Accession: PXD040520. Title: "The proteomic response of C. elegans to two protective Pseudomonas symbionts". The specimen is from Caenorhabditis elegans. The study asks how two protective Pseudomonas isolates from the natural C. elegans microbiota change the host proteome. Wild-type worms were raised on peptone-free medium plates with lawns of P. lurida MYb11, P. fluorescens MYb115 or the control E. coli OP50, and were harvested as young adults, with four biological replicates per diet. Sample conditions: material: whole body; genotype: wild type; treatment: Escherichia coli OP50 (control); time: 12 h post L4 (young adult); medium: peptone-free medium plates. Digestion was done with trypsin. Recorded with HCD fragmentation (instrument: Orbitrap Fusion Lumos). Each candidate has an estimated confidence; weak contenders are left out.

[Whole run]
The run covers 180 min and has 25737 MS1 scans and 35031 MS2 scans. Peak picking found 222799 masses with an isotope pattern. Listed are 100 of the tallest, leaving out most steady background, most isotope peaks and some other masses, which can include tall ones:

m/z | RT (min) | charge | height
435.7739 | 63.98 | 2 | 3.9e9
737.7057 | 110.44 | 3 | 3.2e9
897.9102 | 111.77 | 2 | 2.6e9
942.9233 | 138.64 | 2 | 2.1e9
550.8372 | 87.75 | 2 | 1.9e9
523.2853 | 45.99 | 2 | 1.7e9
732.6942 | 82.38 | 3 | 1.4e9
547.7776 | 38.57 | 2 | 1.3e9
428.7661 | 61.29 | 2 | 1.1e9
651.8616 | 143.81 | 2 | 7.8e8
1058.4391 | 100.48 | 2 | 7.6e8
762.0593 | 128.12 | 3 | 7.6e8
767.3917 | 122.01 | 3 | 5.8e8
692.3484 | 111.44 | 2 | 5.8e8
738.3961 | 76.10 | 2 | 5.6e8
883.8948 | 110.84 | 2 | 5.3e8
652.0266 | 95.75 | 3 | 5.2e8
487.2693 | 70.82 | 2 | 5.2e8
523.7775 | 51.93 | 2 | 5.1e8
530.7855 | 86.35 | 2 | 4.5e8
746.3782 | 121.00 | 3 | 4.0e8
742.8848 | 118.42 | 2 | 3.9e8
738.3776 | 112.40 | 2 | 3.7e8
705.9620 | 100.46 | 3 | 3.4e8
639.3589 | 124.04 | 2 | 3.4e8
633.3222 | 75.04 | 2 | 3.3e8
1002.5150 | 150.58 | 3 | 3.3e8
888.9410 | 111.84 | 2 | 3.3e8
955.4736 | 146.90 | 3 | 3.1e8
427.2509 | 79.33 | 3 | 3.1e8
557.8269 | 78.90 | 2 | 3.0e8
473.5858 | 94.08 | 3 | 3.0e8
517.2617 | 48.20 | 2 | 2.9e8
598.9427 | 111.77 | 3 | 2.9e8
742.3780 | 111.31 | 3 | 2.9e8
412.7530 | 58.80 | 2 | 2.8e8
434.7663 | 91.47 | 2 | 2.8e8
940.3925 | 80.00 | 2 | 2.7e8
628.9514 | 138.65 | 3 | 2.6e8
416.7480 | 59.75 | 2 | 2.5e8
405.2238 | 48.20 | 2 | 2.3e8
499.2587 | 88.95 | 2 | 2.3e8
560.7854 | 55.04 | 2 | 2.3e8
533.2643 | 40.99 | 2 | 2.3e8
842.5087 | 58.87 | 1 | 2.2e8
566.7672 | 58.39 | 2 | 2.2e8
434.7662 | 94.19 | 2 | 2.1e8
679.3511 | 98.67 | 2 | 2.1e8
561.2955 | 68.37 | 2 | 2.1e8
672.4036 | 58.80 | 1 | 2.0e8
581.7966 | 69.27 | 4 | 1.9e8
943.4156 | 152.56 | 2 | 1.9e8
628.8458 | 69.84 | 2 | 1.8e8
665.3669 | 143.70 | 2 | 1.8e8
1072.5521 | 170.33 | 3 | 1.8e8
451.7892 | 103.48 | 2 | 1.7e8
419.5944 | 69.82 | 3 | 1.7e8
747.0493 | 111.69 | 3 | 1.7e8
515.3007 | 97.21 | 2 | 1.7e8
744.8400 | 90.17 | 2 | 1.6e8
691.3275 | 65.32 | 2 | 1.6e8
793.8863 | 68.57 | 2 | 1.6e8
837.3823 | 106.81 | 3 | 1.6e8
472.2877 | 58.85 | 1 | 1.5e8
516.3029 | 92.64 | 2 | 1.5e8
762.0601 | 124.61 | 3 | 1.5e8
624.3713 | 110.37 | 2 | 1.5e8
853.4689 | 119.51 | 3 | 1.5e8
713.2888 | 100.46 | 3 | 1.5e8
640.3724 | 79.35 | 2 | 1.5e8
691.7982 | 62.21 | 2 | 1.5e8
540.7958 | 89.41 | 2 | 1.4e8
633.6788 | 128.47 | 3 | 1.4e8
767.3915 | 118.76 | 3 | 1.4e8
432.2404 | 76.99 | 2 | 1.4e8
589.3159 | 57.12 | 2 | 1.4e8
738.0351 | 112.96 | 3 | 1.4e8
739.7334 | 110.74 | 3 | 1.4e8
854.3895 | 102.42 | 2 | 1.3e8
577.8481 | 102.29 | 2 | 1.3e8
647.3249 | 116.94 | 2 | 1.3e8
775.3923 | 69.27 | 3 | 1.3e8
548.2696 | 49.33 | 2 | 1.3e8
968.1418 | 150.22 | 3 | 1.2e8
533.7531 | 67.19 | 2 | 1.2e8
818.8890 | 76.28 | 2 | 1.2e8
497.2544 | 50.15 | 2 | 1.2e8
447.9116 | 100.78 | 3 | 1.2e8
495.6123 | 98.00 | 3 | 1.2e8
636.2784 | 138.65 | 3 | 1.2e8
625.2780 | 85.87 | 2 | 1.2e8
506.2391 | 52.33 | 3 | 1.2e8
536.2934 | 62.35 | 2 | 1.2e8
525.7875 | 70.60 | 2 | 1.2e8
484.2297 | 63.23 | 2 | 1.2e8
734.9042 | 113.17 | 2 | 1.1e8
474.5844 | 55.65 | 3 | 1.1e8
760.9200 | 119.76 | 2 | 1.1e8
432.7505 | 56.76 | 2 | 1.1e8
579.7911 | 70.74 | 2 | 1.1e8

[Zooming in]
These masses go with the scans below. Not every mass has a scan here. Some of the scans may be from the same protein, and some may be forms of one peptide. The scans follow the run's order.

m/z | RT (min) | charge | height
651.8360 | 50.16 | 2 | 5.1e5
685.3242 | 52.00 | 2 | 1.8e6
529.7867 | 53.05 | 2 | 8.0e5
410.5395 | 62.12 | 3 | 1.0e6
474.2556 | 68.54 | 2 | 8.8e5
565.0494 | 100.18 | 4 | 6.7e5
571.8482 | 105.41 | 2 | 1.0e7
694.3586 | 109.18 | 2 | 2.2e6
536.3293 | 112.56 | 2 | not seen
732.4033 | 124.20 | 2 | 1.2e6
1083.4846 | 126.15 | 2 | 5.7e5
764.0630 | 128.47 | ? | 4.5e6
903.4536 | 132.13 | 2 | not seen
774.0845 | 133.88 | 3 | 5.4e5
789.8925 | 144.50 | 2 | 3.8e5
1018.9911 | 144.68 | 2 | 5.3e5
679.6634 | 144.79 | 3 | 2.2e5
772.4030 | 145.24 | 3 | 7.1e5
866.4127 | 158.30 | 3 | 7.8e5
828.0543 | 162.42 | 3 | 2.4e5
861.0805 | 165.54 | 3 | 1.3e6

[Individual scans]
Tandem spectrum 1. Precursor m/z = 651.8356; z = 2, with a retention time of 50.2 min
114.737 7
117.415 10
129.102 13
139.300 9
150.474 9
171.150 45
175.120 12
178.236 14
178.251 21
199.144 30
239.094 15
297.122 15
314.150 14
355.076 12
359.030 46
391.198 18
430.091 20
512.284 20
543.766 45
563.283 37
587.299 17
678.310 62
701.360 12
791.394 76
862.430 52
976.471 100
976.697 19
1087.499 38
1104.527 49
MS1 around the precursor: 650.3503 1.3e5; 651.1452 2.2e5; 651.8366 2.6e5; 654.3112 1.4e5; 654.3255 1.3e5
Peak labels: 976.471: y9; 791.394: y7; 678.310: y6; 862.430: y8; 1104.527: y10; 543.766: y10-H2O(2+); 171.150: a2; 1087.499: y10-NH3; 563.283: y5; 199.144: b2; 512.284: b5; 391.198: y3; 314.150: int. QNA; 175.120: y1
Sequence: VVQNALDTASER (confidence 99%)
From: p-GlycoProtein related (pgp-6, Q22656)

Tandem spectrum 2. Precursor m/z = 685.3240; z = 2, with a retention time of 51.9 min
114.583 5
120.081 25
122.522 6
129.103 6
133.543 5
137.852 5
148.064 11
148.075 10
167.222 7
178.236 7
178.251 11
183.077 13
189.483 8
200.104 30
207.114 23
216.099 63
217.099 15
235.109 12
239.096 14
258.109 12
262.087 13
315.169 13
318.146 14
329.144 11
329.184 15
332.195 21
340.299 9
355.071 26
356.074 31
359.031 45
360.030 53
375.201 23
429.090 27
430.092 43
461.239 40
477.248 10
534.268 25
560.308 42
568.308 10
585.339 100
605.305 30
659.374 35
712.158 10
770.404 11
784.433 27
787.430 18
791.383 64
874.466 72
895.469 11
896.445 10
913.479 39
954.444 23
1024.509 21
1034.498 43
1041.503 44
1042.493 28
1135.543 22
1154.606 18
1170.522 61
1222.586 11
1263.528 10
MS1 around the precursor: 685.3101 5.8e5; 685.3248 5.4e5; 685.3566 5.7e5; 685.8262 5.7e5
Peak labels: 874.466: y8; 1034.498: y9; 560.308: y5; 461.239: y4; 659.374: y6; 120.081: imm. F; 207.114: a2; 1135.543: y10; 332.195: y3; 787.430: y7; 217.099: b2-H2O; 318.146: b3-H2O; 315.169: y3-NH3; 235.109: b2; 1222.586: y11; 770.404: y7-NH3; 129.103: y1-H2O
Sequence: FSTC(cam)SQVVENAK (confidence 99%)
From: PAN domain protein (noah-2, Q9XUE5)

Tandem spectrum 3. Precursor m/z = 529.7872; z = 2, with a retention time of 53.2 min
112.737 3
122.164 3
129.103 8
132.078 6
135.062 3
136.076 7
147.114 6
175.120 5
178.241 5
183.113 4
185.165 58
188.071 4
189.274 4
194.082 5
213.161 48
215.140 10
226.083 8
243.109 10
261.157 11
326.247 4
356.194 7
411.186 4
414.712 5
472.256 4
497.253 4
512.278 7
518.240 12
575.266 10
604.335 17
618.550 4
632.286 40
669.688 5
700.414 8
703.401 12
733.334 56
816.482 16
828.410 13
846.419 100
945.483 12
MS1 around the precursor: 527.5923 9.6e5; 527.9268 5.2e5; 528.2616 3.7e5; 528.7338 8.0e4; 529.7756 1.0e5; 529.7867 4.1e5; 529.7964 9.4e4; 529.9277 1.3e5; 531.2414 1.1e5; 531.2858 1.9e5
Peak labels: 846.419: y9; 185.165: a2; 733.334: y8; 213.161: b2; 632.286: y7; 828.410: y9-H2O; 518.240: y5; 945.483: y10; 261.157: y3; 215.140: int. LT; 575.266: y6; 129.103: y1-H2O; 147.114: y1; 326.247: b3
Sequence: IVLTGGPC(cam)GGK (confidence 99%)
From: NadR/Ttd14 AAA domain-containing protein (unc-132, O01619)

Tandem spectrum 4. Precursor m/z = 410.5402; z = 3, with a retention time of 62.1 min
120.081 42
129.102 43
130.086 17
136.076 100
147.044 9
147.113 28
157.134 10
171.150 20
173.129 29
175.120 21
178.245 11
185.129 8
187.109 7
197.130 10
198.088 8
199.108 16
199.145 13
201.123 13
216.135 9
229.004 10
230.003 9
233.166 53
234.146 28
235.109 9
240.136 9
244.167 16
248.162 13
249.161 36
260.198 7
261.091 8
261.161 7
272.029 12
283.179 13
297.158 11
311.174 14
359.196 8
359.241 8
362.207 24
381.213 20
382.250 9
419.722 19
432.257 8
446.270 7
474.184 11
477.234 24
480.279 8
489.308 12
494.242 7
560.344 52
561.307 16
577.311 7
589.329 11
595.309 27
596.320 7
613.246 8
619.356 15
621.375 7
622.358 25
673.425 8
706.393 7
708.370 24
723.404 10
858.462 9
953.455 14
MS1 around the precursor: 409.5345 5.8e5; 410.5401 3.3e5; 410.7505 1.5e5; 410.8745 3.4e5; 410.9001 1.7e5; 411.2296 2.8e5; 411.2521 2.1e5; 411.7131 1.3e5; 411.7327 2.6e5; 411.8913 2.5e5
Peak labels: 136.076: imm. Y; 129.102: y1-H2O; 120.081: imm. F; 249.161: a2; 234.146: y2; 147.113: y1; 595.309: y5; 477.234: y8(2+); 362.207: y6(2+); 381.213: y3; 419.722: y7(2+); 130.086: y1-NH3; 953.455: y8; 474.184: int. DDKD; 723.404: y6; 216.135: y2-H2O; 480.279: y4
Sequence: YIDDKDVFSK (confidence 99%)
From: Cullin-1 (cul-1, Q17389)

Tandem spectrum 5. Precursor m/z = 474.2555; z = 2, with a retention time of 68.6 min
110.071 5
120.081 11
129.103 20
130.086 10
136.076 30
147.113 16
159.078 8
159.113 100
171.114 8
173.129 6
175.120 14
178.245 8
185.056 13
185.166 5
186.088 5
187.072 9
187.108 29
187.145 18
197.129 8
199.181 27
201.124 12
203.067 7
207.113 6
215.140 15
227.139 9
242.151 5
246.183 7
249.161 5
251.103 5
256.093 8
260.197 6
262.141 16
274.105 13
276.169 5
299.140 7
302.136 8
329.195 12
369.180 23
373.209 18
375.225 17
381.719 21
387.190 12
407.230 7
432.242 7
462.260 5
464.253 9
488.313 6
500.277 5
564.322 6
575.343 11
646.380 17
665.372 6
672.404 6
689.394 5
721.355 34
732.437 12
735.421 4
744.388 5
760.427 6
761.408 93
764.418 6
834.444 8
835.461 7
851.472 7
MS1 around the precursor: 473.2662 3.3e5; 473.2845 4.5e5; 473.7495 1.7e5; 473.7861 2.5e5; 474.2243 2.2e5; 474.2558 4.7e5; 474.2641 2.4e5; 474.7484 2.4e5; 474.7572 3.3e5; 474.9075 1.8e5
Peak labels: 159.113: a2; 761.408: y7; 187.108: b2; 129.103: y1-H2O; 646.380: y6; 375.225: y3; 262.141: y2; 147.113: y1; 274.105: int. DAS; 387.190: int. DASL; 575.343: y5; 130.086: y1-NH3; 302.136: b3; 256.093: int. DAS-H2O; 488.313: y4; 744.388: y7-NH3
Sequence: SVDASLLDK (confidence 99%)
From: T20D4.11-like domain-containing protein (CELE_T13F3.6, O18089)

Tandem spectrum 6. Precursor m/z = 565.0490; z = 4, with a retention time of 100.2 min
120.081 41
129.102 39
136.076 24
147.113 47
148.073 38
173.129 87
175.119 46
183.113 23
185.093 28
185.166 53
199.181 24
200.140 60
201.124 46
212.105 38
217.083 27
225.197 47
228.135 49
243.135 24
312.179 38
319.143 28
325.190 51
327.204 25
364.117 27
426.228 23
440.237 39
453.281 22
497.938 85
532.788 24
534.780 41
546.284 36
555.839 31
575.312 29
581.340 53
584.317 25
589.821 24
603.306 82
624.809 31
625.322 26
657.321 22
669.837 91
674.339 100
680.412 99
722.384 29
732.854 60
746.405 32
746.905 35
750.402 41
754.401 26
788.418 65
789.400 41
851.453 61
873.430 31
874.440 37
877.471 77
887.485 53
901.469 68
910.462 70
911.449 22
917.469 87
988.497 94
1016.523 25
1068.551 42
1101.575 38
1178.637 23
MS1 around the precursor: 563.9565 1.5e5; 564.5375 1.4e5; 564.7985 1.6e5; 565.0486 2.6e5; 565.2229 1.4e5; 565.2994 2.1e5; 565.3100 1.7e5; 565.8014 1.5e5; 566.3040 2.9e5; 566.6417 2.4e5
Peak labels: 674.339: y5; 680.412: b6; 988.497: y8; 603.306: y4; 901.469: y7; 732.854: y12(2+); 200.140: a2; 581.340: b5; 325.190: int. PQV; 228.135: b2; 175.119: y1; 789.400: y13(2+); 440.237: y3; 312.179: y2; 1101.575: y9; 212.105: y3-NH3(2+); 624.809: y10(2+); 364.117: int. SEM(ox); 136.076: imm. Y; 453.281: b4; 657.321: y5-NH3
Sequence: NIKPQVLSEM(ox)ISNLAYQHR (confidence 99%)
From: Proteasome subunit beta type-3 (pbs-3, Q23237)

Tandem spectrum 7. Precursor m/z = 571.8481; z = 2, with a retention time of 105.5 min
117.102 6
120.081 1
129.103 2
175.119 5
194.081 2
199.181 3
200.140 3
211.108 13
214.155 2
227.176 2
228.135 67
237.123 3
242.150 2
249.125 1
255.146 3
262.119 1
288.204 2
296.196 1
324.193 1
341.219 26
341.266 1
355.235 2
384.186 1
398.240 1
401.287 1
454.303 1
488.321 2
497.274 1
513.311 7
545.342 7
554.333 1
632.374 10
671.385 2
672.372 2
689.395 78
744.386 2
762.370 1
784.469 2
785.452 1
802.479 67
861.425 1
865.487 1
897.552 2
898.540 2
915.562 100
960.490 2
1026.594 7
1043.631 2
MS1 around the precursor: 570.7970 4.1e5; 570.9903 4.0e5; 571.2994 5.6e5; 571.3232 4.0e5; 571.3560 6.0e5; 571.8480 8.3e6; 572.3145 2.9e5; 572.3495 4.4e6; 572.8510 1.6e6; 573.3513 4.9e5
Peak labels: 915.562: y9; 689.395: y7; 228.135: b2; 802.479: y8; 341.219: b3; 211.108: b2-NH3; 200.140: a2; 199.181: int. LL-CO; 227.176: int. LL; 672.372: y7-NH3; 671.385: y7-H2O; 898.540: y9-NH3; 897.552: y9-H2O; 129.103: y1-H2O; 784.469: y8-H2O; 324.193: b3-NH3; 785.452: y8-NH3; 454.303: b4
Sequence: NLLLKGGKDGK (confidence 85%)
From: Serine/threonine-protein phosphatase (CELE_F22D6.9, Q27494)

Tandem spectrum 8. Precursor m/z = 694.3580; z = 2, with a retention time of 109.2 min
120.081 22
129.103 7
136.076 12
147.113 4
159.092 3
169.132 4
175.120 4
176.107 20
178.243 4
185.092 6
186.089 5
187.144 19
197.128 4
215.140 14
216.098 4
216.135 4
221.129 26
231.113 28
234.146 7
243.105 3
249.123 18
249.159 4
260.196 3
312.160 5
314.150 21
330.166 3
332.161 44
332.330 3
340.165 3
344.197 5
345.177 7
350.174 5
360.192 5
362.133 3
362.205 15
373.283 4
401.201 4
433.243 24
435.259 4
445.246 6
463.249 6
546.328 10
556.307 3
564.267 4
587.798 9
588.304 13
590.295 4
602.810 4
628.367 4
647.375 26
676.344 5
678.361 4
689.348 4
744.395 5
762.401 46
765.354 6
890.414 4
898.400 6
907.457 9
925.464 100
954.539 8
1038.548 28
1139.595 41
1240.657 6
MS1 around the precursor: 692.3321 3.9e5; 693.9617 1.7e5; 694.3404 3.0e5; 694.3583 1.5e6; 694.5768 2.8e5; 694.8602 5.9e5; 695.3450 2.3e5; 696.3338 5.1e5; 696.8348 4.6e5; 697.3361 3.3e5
Peak labels: 925.464: y8; 762.401: y7; 332.161: b3-H2O; 1139.595: y10; 1038.548: y9; 231.113: b2-H2O; 221.129: a2; 647.375: y6; 433.243: y4; 120.081: imm. F; 187.144: int. TL-CO; 249.123: b2; 362.205: y3; 215.140: int. TL; 136.076: imm. Y; 546.328: y5; 907.457: y8-H2O; 129.103: y1-H2O; 234.146: y2; 345.177: y3-NH3; 445.246: b4-H2O; 1240.657: y11; 463.249: b4; 350.174: b3; 344.197: y3-H2O; 744.395: y7-H2O; 216.135: y2-H2O; 147.113: y1; 197.128: int. TL-H2O; 216.098: int. QS; 401.201: int. DTLA; 435.259: a4; 330.166: int. DTL
Sequence: FTTLYDTLAQSK (confidence 99%)
From: BTB domain-containing protein (CELE_F46G10.1, Q20476)

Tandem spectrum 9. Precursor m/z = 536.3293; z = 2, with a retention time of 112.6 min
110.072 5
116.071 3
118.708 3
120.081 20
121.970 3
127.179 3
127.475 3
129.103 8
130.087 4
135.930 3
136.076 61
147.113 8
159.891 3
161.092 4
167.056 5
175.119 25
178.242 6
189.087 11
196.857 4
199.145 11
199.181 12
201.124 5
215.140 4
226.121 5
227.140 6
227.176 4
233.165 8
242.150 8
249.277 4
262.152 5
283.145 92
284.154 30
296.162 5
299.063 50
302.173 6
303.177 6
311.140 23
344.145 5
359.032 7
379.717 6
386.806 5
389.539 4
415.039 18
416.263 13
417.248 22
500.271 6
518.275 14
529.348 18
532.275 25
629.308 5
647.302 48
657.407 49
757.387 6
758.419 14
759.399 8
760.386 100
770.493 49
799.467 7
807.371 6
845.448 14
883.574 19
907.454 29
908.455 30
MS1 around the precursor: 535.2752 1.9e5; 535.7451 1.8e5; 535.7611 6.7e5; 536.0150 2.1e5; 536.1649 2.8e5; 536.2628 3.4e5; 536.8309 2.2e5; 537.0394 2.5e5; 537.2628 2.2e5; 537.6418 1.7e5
Peak labels: 770.493: y6; 657.407: y5; 175.119: y1; 883.574: y7; 529.348: y4; 416.263: y3; 189.087: b2; 303.177: y2; 302.173: b3; 161.092: a2
Sequence: STIIQLLQR (confidence 99%)
From: p-GlycoProtein related (pgp-9, G5EG58)
Probable second peptide in the scan: YFLDDLER (2+, m/z 535.76): 311.140: b2; 417.248: y3; 532.275: y4; 647.302: y5; 760.386: y6; 907.454: y7

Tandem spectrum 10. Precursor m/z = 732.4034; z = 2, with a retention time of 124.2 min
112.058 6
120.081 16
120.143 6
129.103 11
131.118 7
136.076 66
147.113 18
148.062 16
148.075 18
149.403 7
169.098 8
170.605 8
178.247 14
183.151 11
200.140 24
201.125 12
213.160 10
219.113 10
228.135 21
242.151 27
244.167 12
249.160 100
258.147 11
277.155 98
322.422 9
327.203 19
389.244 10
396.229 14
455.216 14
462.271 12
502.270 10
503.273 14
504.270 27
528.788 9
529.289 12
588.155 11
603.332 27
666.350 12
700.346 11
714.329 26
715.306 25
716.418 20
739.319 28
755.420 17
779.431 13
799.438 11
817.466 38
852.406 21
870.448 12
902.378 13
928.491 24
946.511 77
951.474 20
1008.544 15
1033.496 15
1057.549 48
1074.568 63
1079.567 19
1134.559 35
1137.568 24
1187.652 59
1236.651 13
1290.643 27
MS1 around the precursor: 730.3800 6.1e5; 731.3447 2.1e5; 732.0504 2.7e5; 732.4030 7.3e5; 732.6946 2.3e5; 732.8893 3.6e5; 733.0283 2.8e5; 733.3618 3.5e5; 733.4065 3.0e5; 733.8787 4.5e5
Peak labels: 249.160: a2; 277.155: b2; 946.511: y8; 136.076: imm. Y; 1074.568: y9; 1187.652: y10; 1057.549: b9-H2O; 817.466: y7; 504.270: y4; 603.332: y5; 242.151: int. IQ; 928.491: y8-H2O; 716.418: y6; 147.113: y1; 529.289: y9-H2O(2+) iso1; 129.103: y1-H2O; 258.147: y2-H2O; 213.160: int. LV; 389.244: y3; 528.788: y9-H2O(2+)
Sequence: YLIQETLVDIEK (confidence 99%)
From: BTB domain-containing protein (CELE_F46G10.1, Q20476)

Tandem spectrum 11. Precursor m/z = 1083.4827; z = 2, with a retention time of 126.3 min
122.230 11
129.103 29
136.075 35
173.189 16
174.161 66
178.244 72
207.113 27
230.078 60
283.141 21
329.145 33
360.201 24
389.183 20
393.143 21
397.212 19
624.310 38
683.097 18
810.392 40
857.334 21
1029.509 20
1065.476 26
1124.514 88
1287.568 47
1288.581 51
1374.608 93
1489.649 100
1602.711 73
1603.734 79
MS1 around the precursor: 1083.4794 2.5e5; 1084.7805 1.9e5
Peak labels: nothing assigned
Sequence: unidentified

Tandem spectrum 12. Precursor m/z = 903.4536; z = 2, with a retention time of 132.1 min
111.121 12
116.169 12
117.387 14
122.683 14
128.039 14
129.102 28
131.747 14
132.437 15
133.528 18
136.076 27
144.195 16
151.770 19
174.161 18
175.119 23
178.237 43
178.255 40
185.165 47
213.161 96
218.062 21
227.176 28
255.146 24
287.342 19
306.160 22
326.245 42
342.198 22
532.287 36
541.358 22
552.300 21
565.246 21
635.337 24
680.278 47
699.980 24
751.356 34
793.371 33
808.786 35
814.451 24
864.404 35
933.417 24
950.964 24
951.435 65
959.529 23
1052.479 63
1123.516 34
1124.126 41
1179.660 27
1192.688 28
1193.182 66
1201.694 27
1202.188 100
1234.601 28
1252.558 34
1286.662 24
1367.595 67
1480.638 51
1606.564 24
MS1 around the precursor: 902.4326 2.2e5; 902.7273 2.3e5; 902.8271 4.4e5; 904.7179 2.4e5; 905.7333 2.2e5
Peak labels: 213.161: b2; 1367.595: y13; 951.435: y9; 1052.479: y10; 185.165: a2; 680.278: y6; 326.245: b3; 864.404: y8; 1252.558: y12; 1123.516: y11; 793.371: y7; 129.102: y1-H2O; 933.417: y9-H2O; 565.246: y5
Sequence: VLLLDEATSALDSDSEK (confidence 99%)
From: p-GlycoProtein related (pgp-6, Q22656)

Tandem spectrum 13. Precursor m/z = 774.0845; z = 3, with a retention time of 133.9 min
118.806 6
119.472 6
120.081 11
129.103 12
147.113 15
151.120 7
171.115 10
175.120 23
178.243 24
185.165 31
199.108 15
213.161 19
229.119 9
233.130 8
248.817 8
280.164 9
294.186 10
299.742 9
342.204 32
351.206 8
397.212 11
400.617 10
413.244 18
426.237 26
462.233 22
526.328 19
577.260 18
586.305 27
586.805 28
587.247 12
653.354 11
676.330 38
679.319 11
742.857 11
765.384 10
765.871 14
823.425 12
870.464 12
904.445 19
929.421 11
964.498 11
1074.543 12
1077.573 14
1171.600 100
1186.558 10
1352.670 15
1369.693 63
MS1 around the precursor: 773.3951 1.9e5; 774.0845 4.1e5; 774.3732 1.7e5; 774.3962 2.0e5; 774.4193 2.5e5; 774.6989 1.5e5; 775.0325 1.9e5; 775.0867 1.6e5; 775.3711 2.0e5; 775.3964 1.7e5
Peak labels: 1171.600: y11; 1369.693: y13; 676.330: y6; 342.204: b3; 185.165: a2; 586.805: y11(2+) iso1; 586.305: y11(2+); 426.237: int. PSIQ; 175.120: y1; 462.233: y4; 904.445: y8; 526.328: b5; 213.161: b2; 413.244: int. VEIA; 577.260: y5; 199.108: int. PT; 1352.670: y13-NH3; 1074.543: y10; 397.212: int. PGLE; 171.115: int. GL; 229.119: int. VE
Sequence: IVEIAPSIQPTPGLEVVDATDR (confidence 99%)
From: Dihydropyrimidinase 2 (dhp-2, Q18677)

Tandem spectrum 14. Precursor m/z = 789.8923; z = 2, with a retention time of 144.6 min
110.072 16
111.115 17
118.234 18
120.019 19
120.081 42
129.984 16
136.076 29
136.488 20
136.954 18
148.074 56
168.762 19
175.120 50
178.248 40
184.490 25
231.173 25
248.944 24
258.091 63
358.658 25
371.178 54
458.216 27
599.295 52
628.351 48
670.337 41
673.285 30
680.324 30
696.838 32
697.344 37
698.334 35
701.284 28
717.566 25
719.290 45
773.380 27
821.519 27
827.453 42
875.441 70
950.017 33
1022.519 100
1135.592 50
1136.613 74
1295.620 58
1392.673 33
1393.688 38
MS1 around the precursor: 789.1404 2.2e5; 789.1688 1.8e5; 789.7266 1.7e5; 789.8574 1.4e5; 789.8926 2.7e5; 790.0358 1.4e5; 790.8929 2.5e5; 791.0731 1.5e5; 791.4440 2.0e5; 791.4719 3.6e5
Peak labels: 1022.519: y7; 875.441: y6; 1295.620: y9; 599.295: y4; 1135.592: y8; 175.120: y1; 120.081: imm. F; 1393.688: y10 iso1; 697.344: y10(2+) iso1; 1392.673: y10; 696.838: y10(2+); 136.076: imm. Y
Sequence: VSPC(cam)LFYIFYNR (confidence 99%)
From: T20D4.11-like domain-containing protein (CELE_T13F3.6, O18089)

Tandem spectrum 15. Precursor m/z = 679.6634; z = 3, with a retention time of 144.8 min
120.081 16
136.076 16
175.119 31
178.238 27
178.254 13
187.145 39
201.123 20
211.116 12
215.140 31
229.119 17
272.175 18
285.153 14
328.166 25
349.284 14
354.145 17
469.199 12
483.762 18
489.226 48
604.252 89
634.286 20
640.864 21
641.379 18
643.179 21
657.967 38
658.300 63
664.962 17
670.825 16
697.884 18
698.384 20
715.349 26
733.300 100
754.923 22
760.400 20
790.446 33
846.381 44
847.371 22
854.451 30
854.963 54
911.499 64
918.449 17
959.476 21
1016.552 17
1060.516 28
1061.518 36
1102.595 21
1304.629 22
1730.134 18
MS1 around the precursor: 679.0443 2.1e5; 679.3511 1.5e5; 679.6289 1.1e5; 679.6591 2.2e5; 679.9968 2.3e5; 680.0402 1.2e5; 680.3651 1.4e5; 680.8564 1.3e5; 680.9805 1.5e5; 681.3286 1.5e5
Peak labels: 733.300: y6; 604.252: y5; 489.226: y4; 846.381: y7; 1061.518: y9 iso1; 175.119: y1; 1060.516: y9; 715.349: b8-H2O; 1304.629: y11; 959.476: y8; 634.286: b7; 272.175: y2; 120.081: imm. F
Sequence: VGGFGDTVPFTLIEN(deam)GC(cam)PR (confidence 99%)
From: PAN domain protein (noah-2, Q9XUE5)

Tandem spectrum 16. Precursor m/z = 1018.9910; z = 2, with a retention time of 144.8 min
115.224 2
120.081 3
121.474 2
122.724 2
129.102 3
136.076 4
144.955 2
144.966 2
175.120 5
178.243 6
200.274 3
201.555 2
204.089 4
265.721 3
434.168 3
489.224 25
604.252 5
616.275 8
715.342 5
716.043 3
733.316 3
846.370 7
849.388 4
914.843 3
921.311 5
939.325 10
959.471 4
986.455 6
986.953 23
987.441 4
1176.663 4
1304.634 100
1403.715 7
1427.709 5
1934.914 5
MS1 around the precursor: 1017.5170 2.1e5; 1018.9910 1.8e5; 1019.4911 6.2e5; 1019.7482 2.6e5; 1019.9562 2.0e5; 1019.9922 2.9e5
The same neutral mass as scan 15, at another charge and at about the same time. Recurring here: scan 15's y1, y4, y5, y7, y8 and y11.
Peak labels: 1304.634: y11; 489.224: y4; 616.275: b7-H2O; 846.370: y7; 1403.715: y12; 175.120: y1; 604.252: y5; 715.342: b8-H2O; 959.471: y8; 120.081: imm. F; 129.102: a2
Sequence: VGGFGDTVPFTLIEN(deam)GC(cam)PR (confidence 90%)
From: PAN domain protein (noah-2, Q9XUE5)

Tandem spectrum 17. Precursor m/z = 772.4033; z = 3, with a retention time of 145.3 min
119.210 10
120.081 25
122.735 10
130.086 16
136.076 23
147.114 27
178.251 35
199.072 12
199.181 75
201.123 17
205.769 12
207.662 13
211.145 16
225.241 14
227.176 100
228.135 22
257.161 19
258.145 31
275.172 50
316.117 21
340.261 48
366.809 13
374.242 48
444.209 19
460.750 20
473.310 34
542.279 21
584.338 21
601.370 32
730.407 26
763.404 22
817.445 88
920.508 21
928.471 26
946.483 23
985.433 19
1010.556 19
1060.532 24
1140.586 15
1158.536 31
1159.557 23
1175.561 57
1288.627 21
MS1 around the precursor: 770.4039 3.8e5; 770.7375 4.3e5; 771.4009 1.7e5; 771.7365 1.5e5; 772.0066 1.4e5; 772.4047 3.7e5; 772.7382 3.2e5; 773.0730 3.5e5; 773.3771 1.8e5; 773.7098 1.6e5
Peak labels: 227.176: b2; 817.445: y7; 199.181: a2; 1175.561: y10; 275.172: y2; 340.261: b3; 374.242: y3; 473.310: y4; 601.370: y5; 258.145: y2-NH3; 1158.536: y10-NH3; 147.114: y1; 730.407: y6; 928.471: y8-H2O; 1060.532: y9; 946.483: y8; 228.135: int. QV; 584.338: y5-NH3; 316.117: int. DEA; 444.209: int. SEQV; 257.161: y2-H2O; 130.086: y1-NH3
Sequence: ILLLDEATSALDNESEQVVQK (confidence 99%)
From: p-GlycoProtein related (pgp-6, Q22656)

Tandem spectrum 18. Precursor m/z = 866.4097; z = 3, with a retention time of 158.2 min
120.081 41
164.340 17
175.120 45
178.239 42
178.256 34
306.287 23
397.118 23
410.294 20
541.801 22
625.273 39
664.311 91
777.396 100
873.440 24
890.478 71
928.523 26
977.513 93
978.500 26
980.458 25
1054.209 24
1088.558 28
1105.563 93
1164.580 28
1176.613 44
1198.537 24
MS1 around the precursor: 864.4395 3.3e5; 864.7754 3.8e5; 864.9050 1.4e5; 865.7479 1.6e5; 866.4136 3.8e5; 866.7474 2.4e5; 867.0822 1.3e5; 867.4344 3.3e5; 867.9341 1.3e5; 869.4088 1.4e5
Peak labels: 777.396: y6; 977.513: y8; 1105.563: y9; 664.311: y5; 890.478: y7; 175.120: y1; 1176.613: y10; 120.081: imm. F; 625.273: b10(2+); 1088.558: y9-NH3
Sequence: ENM(ox)KPDELFEATAQSILSC(cam)LER (confidence 90%)
From: Proteasome subunit beta type-3 (pbs-3, Q23237)

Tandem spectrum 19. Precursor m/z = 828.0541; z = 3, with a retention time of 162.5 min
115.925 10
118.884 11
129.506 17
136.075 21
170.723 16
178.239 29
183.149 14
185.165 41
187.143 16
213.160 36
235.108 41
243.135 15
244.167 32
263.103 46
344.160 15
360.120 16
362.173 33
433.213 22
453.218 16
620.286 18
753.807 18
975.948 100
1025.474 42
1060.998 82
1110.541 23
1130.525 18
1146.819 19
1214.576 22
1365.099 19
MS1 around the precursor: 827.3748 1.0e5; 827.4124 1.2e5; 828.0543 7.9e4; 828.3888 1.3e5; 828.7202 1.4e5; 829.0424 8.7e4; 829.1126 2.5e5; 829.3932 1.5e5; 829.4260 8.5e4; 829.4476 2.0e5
Peak labels: 975.948: y16(2+); 1060.998: y18(2+); 263.103: b2; 1025.474: y17(2+); 235.108: a2; 362.173: b3; 1110.541: y19(2+); 433.213: b4; 136.075: imm. Y; 344.160: b3-H2O
Sequence: DFVAVGTGQEYLLGVC(cam)ENFWR with a sodium ion in place of a proton (+21.982 Da) (unlocalised) (confidence 35%)
From: Proteasome subunit beta type-3 (pbs-3, Q23237), if the peptide is right

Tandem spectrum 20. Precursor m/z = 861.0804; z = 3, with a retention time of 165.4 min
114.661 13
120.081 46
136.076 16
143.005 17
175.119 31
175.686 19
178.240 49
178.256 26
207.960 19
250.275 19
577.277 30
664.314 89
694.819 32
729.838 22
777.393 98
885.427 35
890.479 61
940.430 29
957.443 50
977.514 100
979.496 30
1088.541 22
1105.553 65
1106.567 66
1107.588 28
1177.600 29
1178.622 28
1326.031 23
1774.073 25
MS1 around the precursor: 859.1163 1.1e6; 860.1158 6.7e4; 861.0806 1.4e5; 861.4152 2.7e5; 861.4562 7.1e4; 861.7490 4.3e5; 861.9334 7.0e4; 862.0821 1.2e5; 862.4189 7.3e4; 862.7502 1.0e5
Against scan 18, the neutral mass is about 15.99 Da lighter. Shared peaks include scan 18's y1, y5, y6, y7 and y8.
Peak labels: 977.514: y8; 777.393: y6; 664.314: y5; 890.479: y7; 957.443: b8; 120.081: imm. F; 175.119: y1; 577.277: y4; 729.838: b13-H2O(2+); 1088.541: y9-NH3
Sequence: ENMKPDELFEATAQSILSC(cam)LER (confidence 90%)
From: Proteasome subunit beta type-3 (pbs-3, Q23237)

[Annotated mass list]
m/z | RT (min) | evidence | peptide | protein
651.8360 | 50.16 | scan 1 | VVQNALDTASER | pgp-6
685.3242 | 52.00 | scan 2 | FSTC(cam)SQVVENAK | noah-2
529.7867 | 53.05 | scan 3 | IVLTGGPC(cam)GGK | unc-132
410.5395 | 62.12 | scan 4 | YIDDKDVFSK | cul-1
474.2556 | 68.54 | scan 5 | SVDASLLDK | T20D4.11-like domain-containing protein (O18089)
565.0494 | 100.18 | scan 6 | NIKPQVLSEM(ox)ISNLAYQHR | pbs-3
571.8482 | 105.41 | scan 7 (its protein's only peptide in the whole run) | NLLLKGGKDGK | Serine/threonine-protein phosphatase (Q27494) (rests on one peptide)
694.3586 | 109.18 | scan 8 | FTTLYDTLAQSK | BTB domain-containing protein (Q20476)
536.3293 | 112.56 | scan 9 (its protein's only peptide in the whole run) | STIIQLLQR | pgp-9 (rests on one peptide)
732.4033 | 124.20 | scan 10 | YLIQETLVDIEK | BTB domain-containing protein (Q20476)
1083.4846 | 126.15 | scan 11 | unlabelled | -
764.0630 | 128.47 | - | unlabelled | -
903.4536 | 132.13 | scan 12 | VLLLDEATSALDSDSEK | pgp-6
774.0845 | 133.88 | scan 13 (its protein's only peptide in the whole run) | IVEIAPSIQPTPGLEVVDATDR | dhp-2 (rests on one peptide)
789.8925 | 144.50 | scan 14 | VSPC(cam)LFYIFYNR | T20D4.11-like domain-containing protein (O18089)
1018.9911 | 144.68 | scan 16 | VGGFGDTVPFTLIEN(deam)GC(cam)PR | noah-2
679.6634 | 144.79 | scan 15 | VGGFGDTVPFTLIEN(deam)GC(cam)PR | noah-2
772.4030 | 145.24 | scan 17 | ILLLDEATSALDNESEQVVQK | pgp-6
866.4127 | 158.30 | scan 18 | ENM(ox)KPDELFEATAQSILSC(cam)LER | pbs-3
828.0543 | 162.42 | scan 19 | DFVAVGTGQEYLLGVC(cam)ENFWR plus a sodium ion in place of a proton (+21.982 Da), site not determined (only a guess) | pbs-3, if the peptide is right
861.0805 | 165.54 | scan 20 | ENMKPDELFEATAQSILSC(cam)LER | pbs-3

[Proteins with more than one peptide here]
- Scans 1, 12 and 17: 3 peptides of p-GlycoProtein related (pgp-6, Q22656). These scans cover residues 540-560 and 1176-1204 of its 1263 residues.
- Scans 2, 15 and 16: 2 peptides of PAN domain protein (noah-2, Q9XUE5). These scans cover residues 417-428 and 564-582 of its 741 residues.
- Scans 5 and 14: 2 peptides of T20D4.11-like domain-containing protein (CELE_T13F3.6, O18089). These scans cover residues 67-75 and 80-91 of its 168 residues.
- Scans 6, 18 and 20: 2 peptides of Proteasome subunit beta type-3 (pbs-3, Q23237). These scans cover residues 81-99 and 155-176 of its 204 residues. Scan 19 may belong here too.
- Scans 8 and 10: 2 peptides of BTB domain-containing protein (CELE_F46G10.1, Q20476). These scans cover residues 45-56 and 136-147 of its 178 residues.